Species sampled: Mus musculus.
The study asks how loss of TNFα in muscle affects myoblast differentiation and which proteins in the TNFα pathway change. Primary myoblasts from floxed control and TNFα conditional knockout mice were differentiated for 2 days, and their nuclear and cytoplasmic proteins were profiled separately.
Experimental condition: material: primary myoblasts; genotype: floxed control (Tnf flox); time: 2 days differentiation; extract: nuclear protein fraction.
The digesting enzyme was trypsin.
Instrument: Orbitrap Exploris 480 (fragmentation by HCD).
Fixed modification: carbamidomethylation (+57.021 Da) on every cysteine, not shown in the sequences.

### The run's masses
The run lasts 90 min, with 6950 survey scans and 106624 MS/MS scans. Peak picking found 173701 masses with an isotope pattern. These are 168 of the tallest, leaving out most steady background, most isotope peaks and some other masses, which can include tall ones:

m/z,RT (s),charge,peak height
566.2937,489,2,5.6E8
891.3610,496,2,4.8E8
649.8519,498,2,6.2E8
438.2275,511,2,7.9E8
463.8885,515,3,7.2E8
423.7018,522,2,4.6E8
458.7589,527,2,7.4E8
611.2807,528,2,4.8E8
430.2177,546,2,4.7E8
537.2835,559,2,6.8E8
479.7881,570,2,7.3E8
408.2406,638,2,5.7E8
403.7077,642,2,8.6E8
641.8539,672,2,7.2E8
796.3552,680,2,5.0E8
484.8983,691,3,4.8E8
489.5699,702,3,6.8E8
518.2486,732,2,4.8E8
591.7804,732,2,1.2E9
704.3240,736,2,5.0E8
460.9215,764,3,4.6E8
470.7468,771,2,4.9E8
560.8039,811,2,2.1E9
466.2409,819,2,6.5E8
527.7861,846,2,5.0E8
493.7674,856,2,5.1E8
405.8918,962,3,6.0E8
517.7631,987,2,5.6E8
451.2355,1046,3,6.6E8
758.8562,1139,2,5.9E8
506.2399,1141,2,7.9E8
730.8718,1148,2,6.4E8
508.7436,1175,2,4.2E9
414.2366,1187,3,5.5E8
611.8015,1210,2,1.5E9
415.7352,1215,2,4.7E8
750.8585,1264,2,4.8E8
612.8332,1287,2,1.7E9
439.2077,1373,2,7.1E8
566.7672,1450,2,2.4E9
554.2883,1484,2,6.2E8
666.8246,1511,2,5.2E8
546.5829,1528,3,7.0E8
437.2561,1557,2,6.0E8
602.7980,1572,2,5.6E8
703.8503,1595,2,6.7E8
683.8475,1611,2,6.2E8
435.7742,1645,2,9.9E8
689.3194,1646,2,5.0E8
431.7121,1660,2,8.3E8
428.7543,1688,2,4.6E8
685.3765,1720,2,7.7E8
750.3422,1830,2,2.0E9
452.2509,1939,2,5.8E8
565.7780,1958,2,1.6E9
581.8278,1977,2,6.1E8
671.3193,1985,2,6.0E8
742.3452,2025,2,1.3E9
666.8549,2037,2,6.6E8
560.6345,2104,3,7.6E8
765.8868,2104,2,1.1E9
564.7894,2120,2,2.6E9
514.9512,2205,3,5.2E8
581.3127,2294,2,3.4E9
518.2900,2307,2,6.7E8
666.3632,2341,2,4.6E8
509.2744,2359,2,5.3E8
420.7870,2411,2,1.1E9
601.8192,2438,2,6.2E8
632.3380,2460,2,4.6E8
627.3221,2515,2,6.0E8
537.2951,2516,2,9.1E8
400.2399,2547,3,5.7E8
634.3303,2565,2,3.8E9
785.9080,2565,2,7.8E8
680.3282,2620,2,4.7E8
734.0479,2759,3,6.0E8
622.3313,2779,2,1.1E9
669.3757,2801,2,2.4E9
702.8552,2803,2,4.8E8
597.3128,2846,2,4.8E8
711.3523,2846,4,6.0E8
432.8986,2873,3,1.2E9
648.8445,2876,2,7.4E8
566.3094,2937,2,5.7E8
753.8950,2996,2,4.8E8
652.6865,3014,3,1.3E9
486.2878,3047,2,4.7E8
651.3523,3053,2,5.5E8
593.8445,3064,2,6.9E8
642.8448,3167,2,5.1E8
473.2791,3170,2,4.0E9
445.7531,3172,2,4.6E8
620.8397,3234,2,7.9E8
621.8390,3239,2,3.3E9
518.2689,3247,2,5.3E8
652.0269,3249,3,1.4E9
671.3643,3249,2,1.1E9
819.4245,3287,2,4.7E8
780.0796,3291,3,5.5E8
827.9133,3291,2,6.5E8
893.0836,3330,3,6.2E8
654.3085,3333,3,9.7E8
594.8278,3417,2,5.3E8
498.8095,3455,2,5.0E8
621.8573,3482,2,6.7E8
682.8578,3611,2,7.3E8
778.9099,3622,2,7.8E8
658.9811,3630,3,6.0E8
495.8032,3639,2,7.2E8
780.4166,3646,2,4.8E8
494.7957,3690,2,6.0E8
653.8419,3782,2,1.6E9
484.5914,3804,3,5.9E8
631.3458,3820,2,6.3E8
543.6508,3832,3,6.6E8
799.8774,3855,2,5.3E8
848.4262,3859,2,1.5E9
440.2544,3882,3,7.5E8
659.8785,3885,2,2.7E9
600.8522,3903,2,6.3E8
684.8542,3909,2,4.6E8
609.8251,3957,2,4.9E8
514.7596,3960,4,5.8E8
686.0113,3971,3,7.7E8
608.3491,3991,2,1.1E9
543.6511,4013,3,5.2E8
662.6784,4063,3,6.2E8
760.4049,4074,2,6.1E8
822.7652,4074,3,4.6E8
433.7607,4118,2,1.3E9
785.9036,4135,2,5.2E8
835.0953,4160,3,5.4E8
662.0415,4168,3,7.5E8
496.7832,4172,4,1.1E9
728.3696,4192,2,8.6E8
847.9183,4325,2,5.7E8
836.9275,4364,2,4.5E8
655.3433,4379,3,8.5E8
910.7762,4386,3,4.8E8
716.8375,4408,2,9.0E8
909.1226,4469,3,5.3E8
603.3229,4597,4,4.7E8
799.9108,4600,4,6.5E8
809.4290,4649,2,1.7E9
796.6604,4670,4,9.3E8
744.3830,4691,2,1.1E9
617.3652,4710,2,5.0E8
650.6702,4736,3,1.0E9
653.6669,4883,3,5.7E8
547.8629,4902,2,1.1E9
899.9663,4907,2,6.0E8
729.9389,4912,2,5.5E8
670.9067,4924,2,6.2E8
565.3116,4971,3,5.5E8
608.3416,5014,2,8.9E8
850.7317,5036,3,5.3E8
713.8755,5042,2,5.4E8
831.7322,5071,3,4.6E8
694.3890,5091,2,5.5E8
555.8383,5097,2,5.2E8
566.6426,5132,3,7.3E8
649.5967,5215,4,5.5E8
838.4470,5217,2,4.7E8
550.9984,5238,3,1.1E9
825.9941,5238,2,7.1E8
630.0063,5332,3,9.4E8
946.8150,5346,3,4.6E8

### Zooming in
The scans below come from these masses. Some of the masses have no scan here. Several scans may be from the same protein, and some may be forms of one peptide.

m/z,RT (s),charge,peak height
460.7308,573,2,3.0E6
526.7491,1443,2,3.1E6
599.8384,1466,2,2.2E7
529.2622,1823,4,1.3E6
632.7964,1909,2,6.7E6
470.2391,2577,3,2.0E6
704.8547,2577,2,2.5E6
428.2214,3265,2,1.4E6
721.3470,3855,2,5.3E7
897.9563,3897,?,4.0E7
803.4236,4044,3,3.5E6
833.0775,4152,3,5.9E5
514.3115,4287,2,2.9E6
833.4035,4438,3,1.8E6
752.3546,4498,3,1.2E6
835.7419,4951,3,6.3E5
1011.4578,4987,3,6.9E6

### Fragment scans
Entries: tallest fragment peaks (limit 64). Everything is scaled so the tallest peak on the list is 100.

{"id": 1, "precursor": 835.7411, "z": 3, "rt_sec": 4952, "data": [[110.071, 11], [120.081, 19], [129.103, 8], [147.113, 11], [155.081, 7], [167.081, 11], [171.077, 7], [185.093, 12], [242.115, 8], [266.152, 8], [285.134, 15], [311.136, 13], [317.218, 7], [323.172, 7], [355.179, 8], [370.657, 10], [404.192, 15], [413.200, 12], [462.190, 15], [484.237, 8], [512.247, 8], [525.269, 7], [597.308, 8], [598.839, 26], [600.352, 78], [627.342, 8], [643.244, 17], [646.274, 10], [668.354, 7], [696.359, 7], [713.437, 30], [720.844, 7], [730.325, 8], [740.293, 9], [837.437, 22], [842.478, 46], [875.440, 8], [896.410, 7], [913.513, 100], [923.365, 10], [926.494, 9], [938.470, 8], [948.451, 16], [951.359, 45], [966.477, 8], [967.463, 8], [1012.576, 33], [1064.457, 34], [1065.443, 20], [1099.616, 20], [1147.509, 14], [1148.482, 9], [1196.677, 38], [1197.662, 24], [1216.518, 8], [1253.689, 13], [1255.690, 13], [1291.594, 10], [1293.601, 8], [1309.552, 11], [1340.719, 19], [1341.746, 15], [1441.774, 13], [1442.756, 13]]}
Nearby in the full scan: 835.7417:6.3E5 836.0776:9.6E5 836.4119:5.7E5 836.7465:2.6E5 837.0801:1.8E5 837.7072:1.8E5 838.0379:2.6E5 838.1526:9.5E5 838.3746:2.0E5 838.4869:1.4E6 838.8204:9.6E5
Proposed sequence: FHDSSS(ph)PLLTSGPSVAELPWAVK (uncertain, 60%) / FHDSS(ph)SPLLTSGPSVAELPWAVK (outside chance, 20%) / FHDS(ph)SSPLLTSGPSVAELPWAVK (outside chance, 15%)
From: Epidermal growth factor receptor substrate 15 (Eps15, P42567)
What each peak is for the leading candidate:
ion	m/z
y1 +K	147.113
y3 +AV	317.218
y5 +PW	600.352
y6 +L	713.437
y7 +E	842.478
y8 +A	913.513
y9 +V	1012.576
y10 +S	1099.616
y11 +P	1196.677
y11^2	598.839
y12 +G	1253.689
y12^2	627.342
y13 +S	1340.719
y14 +T	1441.774
b2 +FH	285.134
b8	951.359
b9 +L	1064.457
b12 +TSG	1309.552
y1-H2O	129.103
b6-H3PO4	643.244
b7-H3PO4	740.293
b7-H3PO4^2	370.657
b9-H3PO4	966.477
b12-H2O^2	646.274
a8	923.365
int. GP	155.081
int. PS-H2O	167.081
int. PS	185.093
int. SGP	242.115
int. PWA	355.179
imm(H)	110.071
imm(F)	120.081

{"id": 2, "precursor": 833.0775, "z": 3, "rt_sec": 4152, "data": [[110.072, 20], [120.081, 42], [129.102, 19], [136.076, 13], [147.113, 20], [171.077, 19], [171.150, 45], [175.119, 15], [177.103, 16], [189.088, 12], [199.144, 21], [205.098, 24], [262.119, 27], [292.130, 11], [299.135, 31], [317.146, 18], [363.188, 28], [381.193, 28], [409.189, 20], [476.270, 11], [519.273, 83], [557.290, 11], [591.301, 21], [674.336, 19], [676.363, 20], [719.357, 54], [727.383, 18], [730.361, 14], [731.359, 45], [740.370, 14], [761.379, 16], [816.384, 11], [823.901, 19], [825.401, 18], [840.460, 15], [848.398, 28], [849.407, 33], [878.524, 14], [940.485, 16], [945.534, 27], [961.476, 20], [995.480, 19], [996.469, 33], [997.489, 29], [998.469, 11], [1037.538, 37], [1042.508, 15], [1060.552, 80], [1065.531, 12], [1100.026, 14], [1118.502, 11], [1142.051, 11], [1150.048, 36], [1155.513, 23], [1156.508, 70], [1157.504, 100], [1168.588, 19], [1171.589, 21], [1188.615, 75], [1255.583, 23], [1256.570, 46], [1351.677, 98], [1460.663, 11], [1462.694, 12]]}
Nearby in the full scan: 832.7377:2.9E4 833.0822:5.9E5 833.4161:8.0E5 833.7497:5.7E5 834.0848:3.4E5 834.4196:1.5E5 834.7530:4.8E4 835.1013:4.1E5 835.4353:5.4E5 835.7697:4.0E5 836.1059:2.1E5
Proposed sequence: VVTNYNSAHDQNSNLLIEYFR (probable, 90%)
From: Protein-glutamine gamma-glutamyltransferase 2 (Tgm2, P21981)
What each peak is:
ion	m/z
y1 +R	175.119
y5	727.383
y6 +L	840.460
y17^2	1042.508
y19^2 +TN	1150.048
b2 +VV	199.144
b8	849.407
y4-NH3^2	299.135
y13-NH3^2	816.384
b18-NH3^2	998.469
a2	171.150
imm(H)	110.072
imm(F)	120.081
imm(Y)	136.076

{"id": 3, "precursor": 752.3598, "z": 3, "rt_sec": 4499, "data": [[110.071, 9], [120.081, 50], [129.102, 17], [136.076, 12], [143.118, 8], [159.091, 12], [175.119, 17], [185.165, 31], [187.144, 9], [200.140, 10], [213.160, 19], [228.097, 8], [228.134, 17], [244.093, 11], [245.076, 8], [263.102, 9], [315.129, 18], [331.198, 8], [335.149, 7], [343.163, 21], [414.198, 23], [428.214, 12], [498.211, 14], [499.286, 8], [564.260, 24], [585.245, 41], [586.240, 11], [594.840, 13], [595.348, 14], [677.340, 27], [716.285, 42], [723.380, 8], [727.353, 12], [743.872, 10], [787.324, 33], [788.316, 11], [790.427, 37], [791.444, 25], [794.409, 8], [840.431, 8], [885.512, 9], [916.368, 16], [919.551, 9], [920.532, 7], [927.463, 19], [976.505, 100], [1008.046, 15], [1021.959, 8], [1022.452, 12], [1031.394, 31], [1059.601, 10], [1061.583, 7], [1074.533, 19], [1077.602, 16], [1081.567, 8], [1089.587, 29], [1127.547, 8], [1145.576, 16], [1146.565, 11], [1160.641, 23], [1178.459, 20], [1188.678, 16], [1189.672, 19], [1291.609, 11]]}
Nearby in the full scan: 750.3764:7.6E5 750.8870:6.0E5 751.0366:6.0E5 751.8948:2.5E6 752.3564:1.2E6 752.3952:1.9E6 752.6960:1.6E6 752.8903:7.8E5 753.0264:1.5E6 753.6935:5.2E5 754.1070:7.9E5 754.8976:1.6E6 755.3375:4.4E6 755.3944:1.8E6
Proposed sequence: VLTAVHGIQSAFDEAMSYCR (secure, 99%)
From: Mediator of RNA polymerase II transcription subunit 6 (Med6, Q921D4)
What each peak is:
ion	m/z
y1 +R	175.119
y2 +C	335.149
y3 +Y	498.211
y4 +S	585.245
y5 +M	716.285
y6 +A	787.324
y7 +E	916.368
y8 +D	1031.394
y9 +F	1178.459
y18^2	1021.959
b2 +VL	213.160
b11	1077.602
b11-H2O	1059.601
a2	185.165
imm(H)	110.071
imm(F)	120.081
imm(Y)	136.076
y18^2 M+1	1022.452

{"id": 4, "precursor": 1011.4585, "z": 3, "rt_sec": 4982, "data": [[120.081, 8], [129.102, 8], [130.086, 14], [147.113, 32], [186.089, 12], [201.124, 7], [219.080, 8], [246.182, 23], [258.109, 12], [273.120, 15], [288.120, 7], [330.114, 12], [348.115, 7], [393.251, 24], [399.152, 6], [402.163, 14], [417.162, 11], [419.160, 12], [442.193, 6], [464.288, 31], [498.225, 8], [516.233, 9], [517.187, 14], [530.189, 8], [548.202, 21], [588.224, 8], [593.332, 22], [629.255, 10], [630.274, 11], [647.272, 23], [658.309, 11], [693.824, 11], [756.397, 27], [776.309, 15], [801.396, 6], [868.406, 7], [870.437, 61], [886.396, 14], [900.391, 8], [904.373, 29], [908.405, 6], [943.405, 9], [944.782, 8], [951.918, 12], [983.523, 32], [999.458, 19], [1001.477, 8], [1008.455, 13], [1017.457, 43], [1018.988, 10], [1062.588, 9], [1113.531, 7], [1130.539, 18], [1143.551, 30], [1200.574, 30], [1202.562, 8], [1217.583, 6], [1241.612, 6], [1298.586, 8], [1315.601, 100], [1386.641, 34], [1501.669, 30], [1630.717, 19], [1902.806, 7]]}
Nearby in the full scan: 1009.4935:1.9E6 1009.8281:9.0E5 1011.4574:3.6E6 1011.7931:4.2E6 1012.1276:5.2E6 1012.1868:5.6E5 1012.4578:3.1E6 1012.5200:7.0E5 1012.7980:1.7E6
Proposed sequence: MSEAEVEQLLSGQEDAN(deam)GCINYEAFVK (secure, 99%)
From: Myosin light chain 4 (Myl4, P09541)
What each peak is:
ion	m/z
y1 +K	147.113
y2 +V	246.182
y3 +F	393.251
y4 +A	464.288
y5 +E	593.332
y6 +Y	756.397
y7 +N	870.437
y8 +I	983.523
y9 +C	1143.551
y10 +G	1200.574
y11 +N(deam)	1315.601
y11^2	658.309
y12 +A	1386.641
y12^2	693.824
y13 +D	1501.669
y14 +E	1630.717
y16^2 +GQ	908.405
y17 +S	1902.806
y17^2	951.918
y18^2 +L	1008.455
b2 +MS	219.080
b4 +EA	419.160
b5 +E	548.202
b6 +V	647.272
b7 +E	776.309
b8 +Q	904.373
b9 +L	1017.457
b10 +L	1130.539
b11 +S	1217.583
y1-H2O	129.102
y1-NH3	130.086
y11-NH3	1298.586
y17-NH3^2	943.405
b3-H2O	330.114
b5-H2O	530.189
b6-H2O	629.255
int. GQ	186.089
int. LS	201.124
int. EQ	258.109
int. SGQ	273.120
int. SEA	288.120
int. SGQE	402.163
int. SEAE	417.162
imm(F)	120.081

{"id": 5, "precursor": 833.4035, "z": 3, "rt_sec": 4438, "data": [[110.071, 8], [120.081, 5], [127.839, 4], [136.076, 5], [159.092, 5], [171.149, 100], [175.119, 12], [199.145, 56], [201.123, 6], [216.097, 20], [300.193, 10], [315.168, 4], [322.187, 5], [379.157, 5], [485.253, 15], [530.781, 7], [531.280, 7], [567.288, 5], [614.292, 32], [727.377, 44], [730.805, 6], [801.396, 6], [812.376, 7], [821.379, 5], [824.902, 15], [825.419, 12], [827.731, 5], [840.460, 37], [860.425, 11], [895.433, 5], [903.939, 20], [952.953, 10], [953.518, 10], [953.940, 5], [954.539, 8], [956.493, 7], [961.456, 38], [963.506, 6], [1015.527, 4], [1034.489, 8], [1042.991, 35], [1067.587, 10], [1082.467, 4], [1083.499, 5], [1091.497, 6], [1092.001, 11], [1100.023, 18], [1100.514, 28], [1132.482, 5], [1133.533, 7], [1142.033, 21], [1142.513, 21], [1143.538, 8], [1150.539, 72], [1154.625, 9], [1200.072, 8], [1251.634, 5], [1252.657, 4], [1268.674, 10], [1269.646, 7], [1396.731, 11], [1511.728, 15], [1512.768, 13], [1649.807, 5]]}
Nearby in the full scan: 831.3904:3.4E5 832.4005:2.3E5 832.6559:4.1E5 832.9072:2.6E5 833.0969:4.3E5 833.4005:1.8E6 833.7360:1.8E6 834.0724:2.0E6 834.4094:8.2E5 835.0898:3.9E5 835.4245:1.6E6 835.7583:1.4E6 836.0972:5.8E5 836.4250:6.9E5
Compared with scan 2, this peptide measures about 0.98 Da heavier. Shared peaks include that scan's b2, y1, y5 and y6. Shifted by that mass, divided by the ion's charge: scan 2's y17^2 to 1042.991, y19^2 to 1150.539.
Proposed sequence: VVTNYN(deam)SAHDQNSNLLIEYFR (secure, 99%)
From: Protein-glutamine gamma-glutamyltransferase 2 (Tgm2, P21981)
What each peak is:
ion	m/z
y1 +R	175.119
y2 +F	322.187
y3 +Y	485.253
y4 +E	614.292
y5 +I	727.377
y6 +L	840.460
y8 +NL	1067.587
y9 +S	1154.625
y10 +N	1268.674
y11 +Q	1396.731
y12 +D	1511.728
y13^2 +H	824.902
y14^2 +A	860.425
y15^2 +S	903.939
y16^2 +N(deam)	961.456
y17^2 +Y	1042.991
y18^2 +N	1100.023
y19^2 +T	1150.539
y20^2 +V	1200.072
b2 +VV	199.145
b3 +T	300.193
y10-NH3	1251.634
y15-NH3^2	895.433
y16-NH3^2	952.953
y17-NH3^2	1034.489
y18-NH3^2	1091.497
y19-NH3^2	1142.033
a2	171.149
prec-NH3^3	827.731
int. VT	201.123
int. TN	216.097
int. VTN	315.168
imm(H)	110.071
imm(F)	120.081
imm(Y)	136.076
y18-NH3^2 M+1	1092.001

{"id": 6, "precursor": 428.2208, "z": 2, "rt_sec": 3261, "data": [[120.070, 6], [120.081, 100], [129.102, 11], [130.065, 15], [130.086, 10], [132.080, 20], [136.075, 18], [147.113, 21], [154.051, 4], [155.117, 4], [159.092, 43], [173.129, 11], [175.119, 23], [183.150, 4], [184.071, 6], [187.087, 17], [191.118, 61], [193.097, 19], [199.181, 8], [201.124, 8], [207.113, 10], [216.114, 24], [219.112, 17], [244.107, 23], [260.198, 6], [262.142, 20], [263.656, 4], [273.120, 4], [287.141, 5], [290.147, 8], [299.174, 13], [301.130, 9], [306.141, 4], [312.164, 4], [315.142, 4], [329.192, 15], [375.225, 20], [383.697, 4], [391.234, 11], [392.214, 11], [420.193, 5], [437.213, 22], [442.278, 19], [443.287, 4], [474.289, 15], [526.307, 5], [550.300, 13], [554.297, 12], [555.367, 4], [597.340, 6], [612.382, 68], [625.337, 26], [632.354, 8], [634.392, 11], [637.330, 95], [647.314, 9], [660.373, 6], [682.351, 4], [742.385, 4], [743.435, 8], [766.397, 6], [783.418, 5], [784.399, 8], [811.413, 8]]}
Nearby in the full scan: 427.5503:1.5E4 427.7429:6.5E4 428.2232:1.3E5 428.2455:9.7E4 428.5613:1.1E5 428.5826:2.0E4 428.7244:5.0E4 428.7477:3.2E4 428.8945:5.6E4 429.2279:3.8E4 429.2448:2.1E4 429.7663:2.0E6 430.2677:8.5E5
Proposed sequence: AFSLFDR (secure, 99%)
From: Myosin light chain 4 (Myl4, P09541)
What each peak is:
ion	m/z
y1 +R	175.119
y2 +D	290.147
y3 +F	437.213
y4 +L	550.300
y5 +S	637.330
y6 +F	784.399
b2 +AF	219.112
b3 +S	306.141
y2-NH3	273.120
y6-H2O^2	383.697
a2	191.118
imm(F)	120.081

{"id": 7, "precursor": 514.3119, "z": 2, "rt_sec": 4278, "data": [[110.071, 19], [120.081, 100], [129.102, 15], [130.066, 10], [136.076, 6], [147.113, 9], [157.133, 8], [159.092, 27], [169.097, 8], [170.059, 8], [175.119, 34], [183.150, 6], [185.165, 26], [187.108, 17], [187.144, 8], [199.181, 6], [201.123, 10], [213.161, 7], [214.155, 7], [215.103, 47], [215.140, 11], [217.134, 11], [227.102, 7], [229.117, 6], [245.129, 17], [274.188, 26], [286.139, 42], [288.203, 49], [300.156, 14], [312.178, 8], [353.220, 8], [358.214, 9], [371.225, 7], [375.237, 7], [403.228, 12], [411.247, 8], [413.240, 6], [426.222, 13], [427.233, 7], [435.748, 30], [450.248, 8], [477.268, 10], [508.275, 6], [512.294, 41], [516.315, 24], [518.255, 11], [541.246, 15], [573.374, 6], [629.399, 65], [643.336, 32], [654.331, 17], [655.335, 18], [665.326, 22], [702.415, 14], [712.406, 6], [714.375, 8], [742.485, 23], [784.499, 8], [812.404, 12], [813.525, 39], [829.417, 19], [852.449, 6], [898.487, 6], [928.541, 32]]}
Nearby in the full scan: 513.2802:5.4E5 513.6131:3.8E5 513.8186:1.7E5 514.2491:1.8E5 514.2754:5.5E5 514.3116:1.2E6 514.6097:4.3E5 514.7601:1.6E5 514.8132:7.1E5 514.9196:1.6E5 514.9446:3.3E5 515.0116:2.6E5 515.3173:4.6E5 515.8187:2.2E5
Proposed sequence: VDALLIDLR (secure, 99%)
From: Mediator of RNA polymerase II transcription subunit 6 (Med6, Q921D4)
What each peak is:
ion	m/z
y1 +R	175.119
y2 +L	288.203
y3 +D	403.228
y4 +I	516.315
y5 +L	629.399
y6 +L	742.485
y7 +A	813.525
y8 +D	928.541
b2 +VD	215.103
b3 +A	286.139
a2	187.108
int. DAL	300.156
int. DALL	413.240

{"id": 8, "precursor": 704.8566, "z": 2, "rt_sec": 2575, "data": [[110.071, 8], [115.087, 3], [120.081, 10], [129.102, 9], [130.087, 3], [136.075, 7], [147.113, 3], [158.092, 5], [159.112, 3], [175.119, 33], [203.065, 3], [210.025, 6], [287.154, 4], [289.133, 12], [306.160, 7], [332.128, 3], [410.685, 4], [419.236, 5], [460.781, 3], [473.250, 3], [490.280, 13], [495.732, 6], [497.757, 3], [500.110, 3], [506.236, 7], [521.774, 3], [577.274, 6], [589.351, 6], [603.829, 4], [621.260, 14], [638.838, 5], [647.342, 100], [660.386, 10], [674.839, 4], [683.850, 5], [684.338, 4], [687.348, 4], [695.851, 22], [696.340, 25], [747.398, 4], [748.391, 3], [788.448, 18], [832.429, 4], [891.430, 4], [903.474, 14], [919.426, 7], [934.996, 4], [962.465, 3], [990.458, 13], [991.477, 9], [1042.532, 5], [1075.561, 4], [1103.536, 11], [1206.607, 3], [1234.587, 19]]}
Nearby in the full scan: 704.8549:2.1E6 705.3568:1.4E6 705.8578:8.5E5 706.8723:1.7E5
Proposed sequence: DSFRDQAVAIMR (secure, 99%)
From: Dipeptidase 1 (Dpep1, P31428)
What each peak is:
ion	m/z
y1 +R	175.119
y2 +M	306.160
y3 +I	419.236
y4 +A	490.280
y5 +V	589.351
y6 +A	660.386
y7 +Q	788.448
y8 +D	903.474
y10^2 +FR	603.829
y11^2 +S	647.342
b2 +DS	203.065
b4 +FR	506.236
b5 +D	621.260
b7^2 +QA	410.685
b8 +V	919.426
b9 +A	990.458
b9^2	495.732
b10 +I	1103.536
b11 +M	1234.587
y1-NH3	158.092
y2-NH3	289.133
y4-NH3	473.250
y9-NH3	1042.532
y9-NH3^2	521.774
y11-NH3^2	638.838
b3-H2O	332.128
a8	891.430
a9	962.465
prec-H2O^2	695.851
prec-NH3^2	696.340
imm(F)	120.081

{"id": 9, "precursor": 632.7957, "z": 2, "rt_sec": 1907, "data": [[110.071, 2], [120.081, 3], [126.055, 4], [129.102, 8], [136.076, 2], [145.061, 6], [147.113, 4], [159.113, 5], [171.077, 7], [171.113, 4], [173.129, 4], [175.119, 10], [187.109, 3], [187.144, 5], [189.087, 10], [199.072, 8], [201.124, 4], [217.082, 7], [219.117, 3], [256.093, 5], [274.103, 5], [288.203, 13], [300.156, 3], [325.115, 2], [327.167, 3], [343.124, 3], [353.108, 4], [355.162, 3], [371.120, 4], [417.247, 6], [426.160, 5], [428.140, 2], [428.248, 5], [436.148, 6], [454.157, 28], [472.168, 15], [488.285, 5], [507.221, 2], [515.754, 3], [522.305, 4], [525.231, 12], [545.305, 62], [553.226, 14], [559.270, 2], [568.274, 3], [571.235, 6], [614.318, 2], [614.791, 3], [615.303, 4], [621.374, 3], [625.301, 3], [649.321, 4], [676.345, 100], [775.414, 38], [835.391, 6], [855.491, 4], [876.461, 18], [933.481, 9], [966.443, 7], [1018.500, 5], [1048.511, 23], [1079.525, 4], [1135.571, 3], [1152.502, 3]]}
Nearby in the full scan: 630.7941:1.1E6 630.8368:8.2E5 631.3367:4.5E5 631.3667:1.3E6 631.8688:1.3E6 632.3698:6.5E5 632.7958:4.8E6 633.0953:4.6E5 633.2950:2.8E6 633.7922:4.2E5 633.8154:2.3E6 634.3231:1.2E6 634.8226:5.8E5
Proposed sequence: ESN(deam)GTVMGAELR (secure, 99%)
From: Myosin light chain 4 (Myl4, P09541)
What each peak is:
ion	m/z
y1 +R	175.119
y2 +L	288.203
y3 +E	417.247
y4 +A	488.285
y5 +G	545.305
y6 +M	676.345
y7 +V	775.414
y8 +T	876.461
y9 +G	933.481
y10 +N(deam)	1048.511
y11^2 +S	568.274
b2 +ES	217.082
y10-H2O^2	515.754
y11-H2O^2	559.270
b2-H2O	199.072
b4-H2O	371.120
b5-H2O	472.168
b6-H2O	571.235
a2	189.087
int. TV-CO	173.129
int. TV	201.124
int. N(deam)GT-H2O	256.093
int. N(deam)GT	274.103

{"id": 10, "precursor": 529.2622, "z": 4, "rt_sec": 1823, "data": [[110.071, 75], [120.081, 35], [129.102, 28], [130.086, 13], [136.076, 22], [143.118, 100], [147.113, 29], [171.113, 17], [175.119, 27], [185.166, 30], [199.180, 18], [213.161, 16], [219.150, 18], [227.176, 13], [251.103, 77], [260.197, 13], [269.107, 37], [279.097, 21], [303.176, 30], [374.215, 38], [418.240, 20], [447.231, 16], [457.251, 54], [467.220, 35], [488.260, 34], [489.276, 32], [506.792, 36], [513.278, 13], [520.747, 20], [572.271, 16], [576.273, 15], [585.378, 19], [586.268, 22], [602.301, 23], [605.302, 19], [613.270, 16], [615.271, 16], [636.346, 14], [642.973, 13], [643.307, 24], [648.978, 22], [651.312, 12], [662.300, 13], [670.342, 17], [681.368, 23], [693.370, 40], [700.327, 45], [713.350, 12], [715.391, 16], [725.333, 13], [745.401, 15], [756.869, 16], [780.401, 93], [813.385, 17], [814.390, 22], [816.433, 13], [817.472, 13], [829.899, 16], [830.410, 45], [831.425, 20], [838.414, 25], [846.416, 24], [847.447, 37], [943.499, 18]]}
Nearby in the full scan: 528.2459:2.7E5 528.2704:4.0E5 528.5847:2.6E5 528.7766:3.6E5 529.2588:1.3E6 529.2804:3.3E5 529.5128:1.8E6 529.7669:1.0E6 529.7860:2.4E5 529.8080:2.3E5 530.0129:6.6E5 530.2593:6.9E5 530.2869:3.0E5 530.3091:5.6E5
Proposed sequence: GLMHHLTEDHLDLNNAQR (secure, 99%)
From: Myocyte-specific enhancer factor 2D (Mef2d, Q63943)
What each peak is:
ion	m/z
y1 +R	175.119
y2 +Q	303.176
y3 +A	374.215
y4 +N	488.260
y5 +N	602.301
y6 +L	715.391
y7 +D	830.410
y8 +L	943.499
y14^2	838.414
b2 +GL	171.113
b5 +MHH	576.273
b10^2	586.268
b12^2 +LD	700.327
b12^3	467.220
b13^2 +L	756.869
y7-NH3	813.385
y14-NH3^2	829.899
a2	143.118
imm(H)	110.071

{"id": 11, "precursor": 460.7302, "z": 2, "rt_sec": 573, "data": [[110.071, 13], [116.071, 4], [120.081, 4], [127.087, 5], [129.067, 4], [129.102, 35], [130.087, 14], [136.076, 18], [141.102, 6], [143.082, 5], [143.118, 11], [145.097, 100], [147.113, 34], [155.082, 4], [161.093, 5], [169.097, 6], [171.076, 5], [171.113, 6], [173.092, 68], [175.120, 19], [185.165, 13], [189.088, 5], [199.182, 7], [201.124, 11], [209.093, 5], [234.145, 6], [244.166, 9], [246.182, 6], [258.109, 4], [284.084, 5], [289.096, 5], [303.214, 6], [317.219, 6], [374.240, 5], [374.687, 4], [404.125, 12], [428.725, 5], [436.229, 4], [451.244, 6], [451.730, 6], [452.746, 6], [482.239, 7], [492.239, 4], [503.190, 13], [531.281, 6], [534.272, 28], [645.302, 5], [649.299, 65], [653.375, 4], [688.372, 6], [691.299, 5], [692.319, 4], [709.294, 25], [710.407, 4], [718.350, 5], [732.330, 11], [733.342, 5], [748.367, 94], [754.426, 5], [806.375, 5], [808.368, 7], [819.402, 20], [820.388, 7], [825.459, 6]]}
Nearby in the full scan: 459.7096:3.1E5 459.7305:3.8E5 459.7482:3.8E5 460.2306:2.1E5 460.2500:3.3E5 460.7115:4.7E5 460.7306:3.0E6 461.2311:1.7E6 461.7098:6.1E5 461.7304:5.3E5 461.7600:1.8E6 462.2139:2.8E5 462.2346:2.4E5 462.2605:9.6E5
Proposed sequence: TAVDCGAVK (secure, 99%)
From: Prosaposin (Psap, Q61207)
What each peak is:
ion	m/z
y1 +K	147.113
y2 +V	246.182
y3 +A	317.219
y4 +G	374.240
y5 +C	534.272
y6 +D	649.299
y7 +V	748.367
y7^2	374.687
y8 +A	819.402
b2 +TA	173.092
y1-H2O	129.102
y1-NH3	130.087
b2-H2O	155.082
a2	145.097
a3	244.166
int. GA	129.067
int. AV-CO	143.118
int. AV	171.113
int. CGA	289.096
int. DCGA	404.125

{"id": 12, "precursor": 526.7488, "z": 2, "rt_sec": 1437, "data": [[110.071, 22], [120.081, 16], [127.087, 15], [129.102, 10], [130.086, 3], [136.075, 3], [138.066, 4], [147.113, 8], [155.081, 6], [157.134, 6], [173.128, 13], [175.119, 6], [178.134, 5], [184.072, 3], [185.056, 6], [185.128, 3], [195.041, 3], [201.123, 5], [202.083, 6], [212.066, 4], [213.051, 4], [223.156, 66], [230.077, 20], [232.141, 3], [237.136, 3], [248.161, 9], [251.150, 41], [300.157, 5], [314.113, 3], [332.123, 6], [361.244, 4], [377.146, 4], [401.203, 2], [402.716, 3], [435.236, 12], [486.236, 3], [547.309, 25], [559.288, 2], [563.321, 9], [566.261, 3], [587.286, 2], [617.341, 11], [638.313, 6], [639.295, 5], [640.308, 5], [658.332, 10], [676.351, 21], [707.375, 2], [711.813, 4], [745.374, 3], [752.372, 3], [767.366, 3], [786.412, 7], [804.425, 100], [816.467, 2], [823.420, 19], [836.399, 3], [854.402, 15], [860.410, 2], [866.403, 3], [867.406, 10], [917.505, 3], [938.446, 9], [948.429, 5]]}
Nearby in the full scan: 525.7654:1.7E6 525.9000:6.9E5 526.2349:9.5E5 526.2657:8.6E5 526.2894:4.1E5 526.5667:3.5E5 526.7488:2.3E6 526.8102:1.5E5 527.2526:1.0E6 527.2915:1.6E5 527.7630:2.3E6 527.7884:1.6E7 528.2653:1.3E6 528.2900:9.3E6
Proposed sequence: DNLDFETAK (probable, 90%)
From: Protocadherin gamma B2-alpha C (Q8K486)
What each peak is:
ion	m/z
y1 +K	147.113
y7	823.420
b2 +DN	230.077
y1-H2O	129.102
y1-NH3	130.086
y2-NH3	201.123
b2-H2O	212.066
b2-NH3	213.051
a2	202.083
imm(F)	120.081

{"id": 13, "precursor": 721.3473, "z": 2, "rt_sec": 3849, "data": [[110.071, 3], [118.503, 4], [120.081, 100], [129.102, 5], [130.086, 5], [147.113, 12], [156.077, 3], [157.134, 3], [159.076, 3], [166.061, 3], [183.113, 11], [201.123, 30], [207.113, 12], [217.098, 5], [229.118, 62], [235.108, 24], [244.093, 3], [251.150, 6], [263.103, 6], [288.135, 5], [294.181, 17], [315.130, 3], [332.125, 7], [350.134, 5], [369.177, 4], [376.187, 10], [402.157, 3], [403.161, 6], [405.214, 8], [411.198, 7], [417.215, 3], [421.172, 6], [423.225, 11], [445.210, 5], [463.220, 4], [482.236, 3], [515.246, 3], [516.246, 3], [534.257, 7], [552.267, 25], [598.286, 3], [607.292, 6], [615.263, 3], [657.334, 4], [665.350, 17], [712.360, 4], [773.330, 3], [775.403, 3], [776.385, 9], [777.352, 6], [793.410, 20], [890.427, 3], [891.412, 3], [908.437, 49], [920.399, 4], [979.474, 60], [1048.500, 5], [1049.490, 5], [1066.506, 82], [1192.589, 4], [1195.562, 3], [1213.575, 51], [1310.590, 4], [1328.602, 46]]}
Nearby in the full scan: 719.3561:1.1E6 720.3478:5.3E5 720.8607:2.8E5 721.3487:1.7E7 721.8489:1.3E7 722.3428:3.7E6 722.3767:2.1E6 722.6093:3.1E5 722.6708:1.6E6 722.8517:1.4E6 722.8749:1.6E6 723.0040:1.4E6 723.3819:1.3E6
Proposed sequence: IDFSADQIEEFK (secure, 99%)
From: Myosin light chain 4 (Myl4, P09541)
What each peak is:
ion	m/z
y1 +K	147.113
y2 +F	294.181
y3 +E	423.225
y4 +E	552.267
y5 +I	665.350
y6 +Q	793.410
y7 +D	908.437
y8 +A	979.474
y9 +S	1066.506
y10 +F	1213.575
y10^2	607.292
y11 +D	1328.602
b2 +ID	229.118
b3 +F	376.187
b4 +S	463.220
b5 +A	534.257
b8 +DQI	890.427
y1-H2O	129.102
y1-NH3	130.086
y3-H2O	405.214
y6-H2O	775.403
y6-NH3	776.385
y7-NH3	891.412
y9-H2O	1048.500
y10-H2O	1195.562
y10-H2O^2	598.286
y11-H2O	1310.590
b4-H2O	445.210
b5-H2O	516.246
a2	201.123
int. SA	159.076
int. FS-CO	207.113
int. FS-H2O	217.098
int. FS	235.108
int. DQ	244.093
int. DF	263.103
int. ADQ	315.130
int. DFS-H2O	332.125
int. DFS	350.134
int. DFSA	421.172
imm(F)	120.081

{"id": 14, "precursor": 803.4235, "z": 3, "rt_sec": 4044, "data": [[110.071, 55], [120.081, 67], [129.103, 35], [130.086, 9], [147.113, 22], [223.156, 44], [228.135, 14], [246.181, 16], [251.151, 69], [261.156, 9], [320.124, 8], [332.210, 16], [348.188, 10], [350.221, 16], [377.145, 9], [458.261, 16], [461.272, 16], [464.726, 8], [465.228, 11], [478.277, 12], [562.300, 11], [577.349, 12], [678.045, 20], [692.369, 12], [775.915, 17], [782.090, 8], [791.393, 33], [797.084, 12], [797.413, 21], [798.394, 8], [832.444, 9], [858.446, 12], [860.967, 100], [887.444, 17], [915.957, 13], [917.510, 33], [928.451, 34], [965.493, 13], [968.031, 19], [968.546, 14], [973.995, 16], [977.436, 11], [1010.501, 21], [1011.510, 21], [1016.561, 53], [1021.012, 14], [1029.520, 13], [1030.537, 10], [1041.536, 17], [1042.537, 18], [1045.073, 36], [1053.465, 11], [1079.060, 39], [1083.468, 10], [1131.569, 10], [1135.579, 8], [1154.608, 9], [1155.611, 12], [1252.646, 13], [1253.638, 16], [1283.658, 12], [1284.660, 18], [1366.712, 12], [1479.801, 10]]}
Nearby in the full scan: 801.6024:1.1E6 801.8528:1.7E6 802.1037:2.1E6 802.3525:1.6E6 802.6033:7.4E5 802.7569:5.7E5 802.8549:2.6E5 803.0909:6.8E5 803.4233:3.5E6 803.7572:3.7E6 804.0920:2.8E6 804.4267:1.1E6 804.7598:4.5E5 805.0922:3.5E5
Proposed sequence: GDFGPTLGLLRPAPEPEAEGSAVK (probable, 90%)
From: Myocyte-specific enhancer factor 2D (Mef2d, Q63943)
What each peak is:
ion	m/z
y1 +K	147.113
y2 +V	246.181
y5 +GSA	461.272
y9	887.444
y15^2	775.915
y16^2 +L	832.444
y17^2 +G	860.967
y18^2 +L	917.510
y19^2 +T	968.031
y20^2 +P	1016.561
y21^2 +G	1045.073
b3 +GDF	320.124
b4 +G	377.145
b9	858.446
b23^2	1131.569
y1-H2O	129.103
y1-NH3	130.086
b19-H2O^2	965.493
prec-H2O^3	797.413
imm(F)	120.081
Likely also present: HLVQVDFGNIEIIHSQDLSNK (3+, m/z 802.76): b2 251.151, y2 261.156, y3 348.188, b3 350.221, b4 478.277, b5 577.349, b6 692.369, y7 791.393, y8 928.451, b9 1010.501, y9 1041.536, y11 1283.658

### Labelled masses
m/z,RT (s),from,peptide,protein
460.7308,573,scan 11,TAVDCGAVK,Psap
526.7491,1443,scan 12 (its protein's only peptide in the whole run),DNLDFETAK,Protocadherin gamma B2-alpha C (Q8K486) (rests on one peptide)
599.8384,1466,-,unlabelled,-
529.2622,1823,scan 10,GLMHHLTEDHLDLNNAQR,Mef2d
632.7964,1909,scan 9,ESN(deam)GTVMGAELR,Myl4
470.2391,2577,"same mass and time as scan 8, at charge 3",DSFRDQAVAIMR,Dpep1
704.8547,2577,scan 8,DSFRDQAVAIMR,Dpep1
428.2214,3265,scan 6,AFSLFDR,Myl4
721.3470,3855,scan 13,IDFSADQIEEFK,Myl4
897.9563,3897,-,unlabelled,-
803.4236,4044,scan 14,GDFGPTLGLLRPAPEPEAEGSAVK,Mef2d
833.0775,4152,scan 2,VVTNYNSAHDQNSNLLIEYFR,Tgm2
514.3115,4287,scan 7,VDALLIDLR,Med6
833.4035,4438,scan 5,VVTNYN(deam)SAHDQNSNLLIEYFR,Tgm2
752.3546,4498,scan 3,VLTAVHGIQSAFDEAMSYCR,Med6
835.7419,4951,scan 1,FHDSSS(ph)PLLTSGPSVAELPWAVK (site uncertain),Eps15
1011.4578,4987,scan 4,MSEAEVEQLLSGQEDAN(deam)GCINYEAFVK,Myl4

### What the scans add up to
- Scans 3 and 7: 2 peptides of Mediator of RNA polymerase II transcription subunit 6 (Med6, Q921D4). These scans cover residues 119-138 and 177-185 of its 246 residues.
- Scans 4, 6, 9 and 13: 4 peptides of Myosin light chain 4 (Myl4, P09541). These scans cover residues 42-53, 55-61, 141-152 and 162-188 of its 193 residues.
- Scans 10 and 14: 2 peptides of Myocyte-specific enhancer factor 2D (Mef2d, Q63943). These scans cover residues 280-297 and 481-504 of its 514 residues.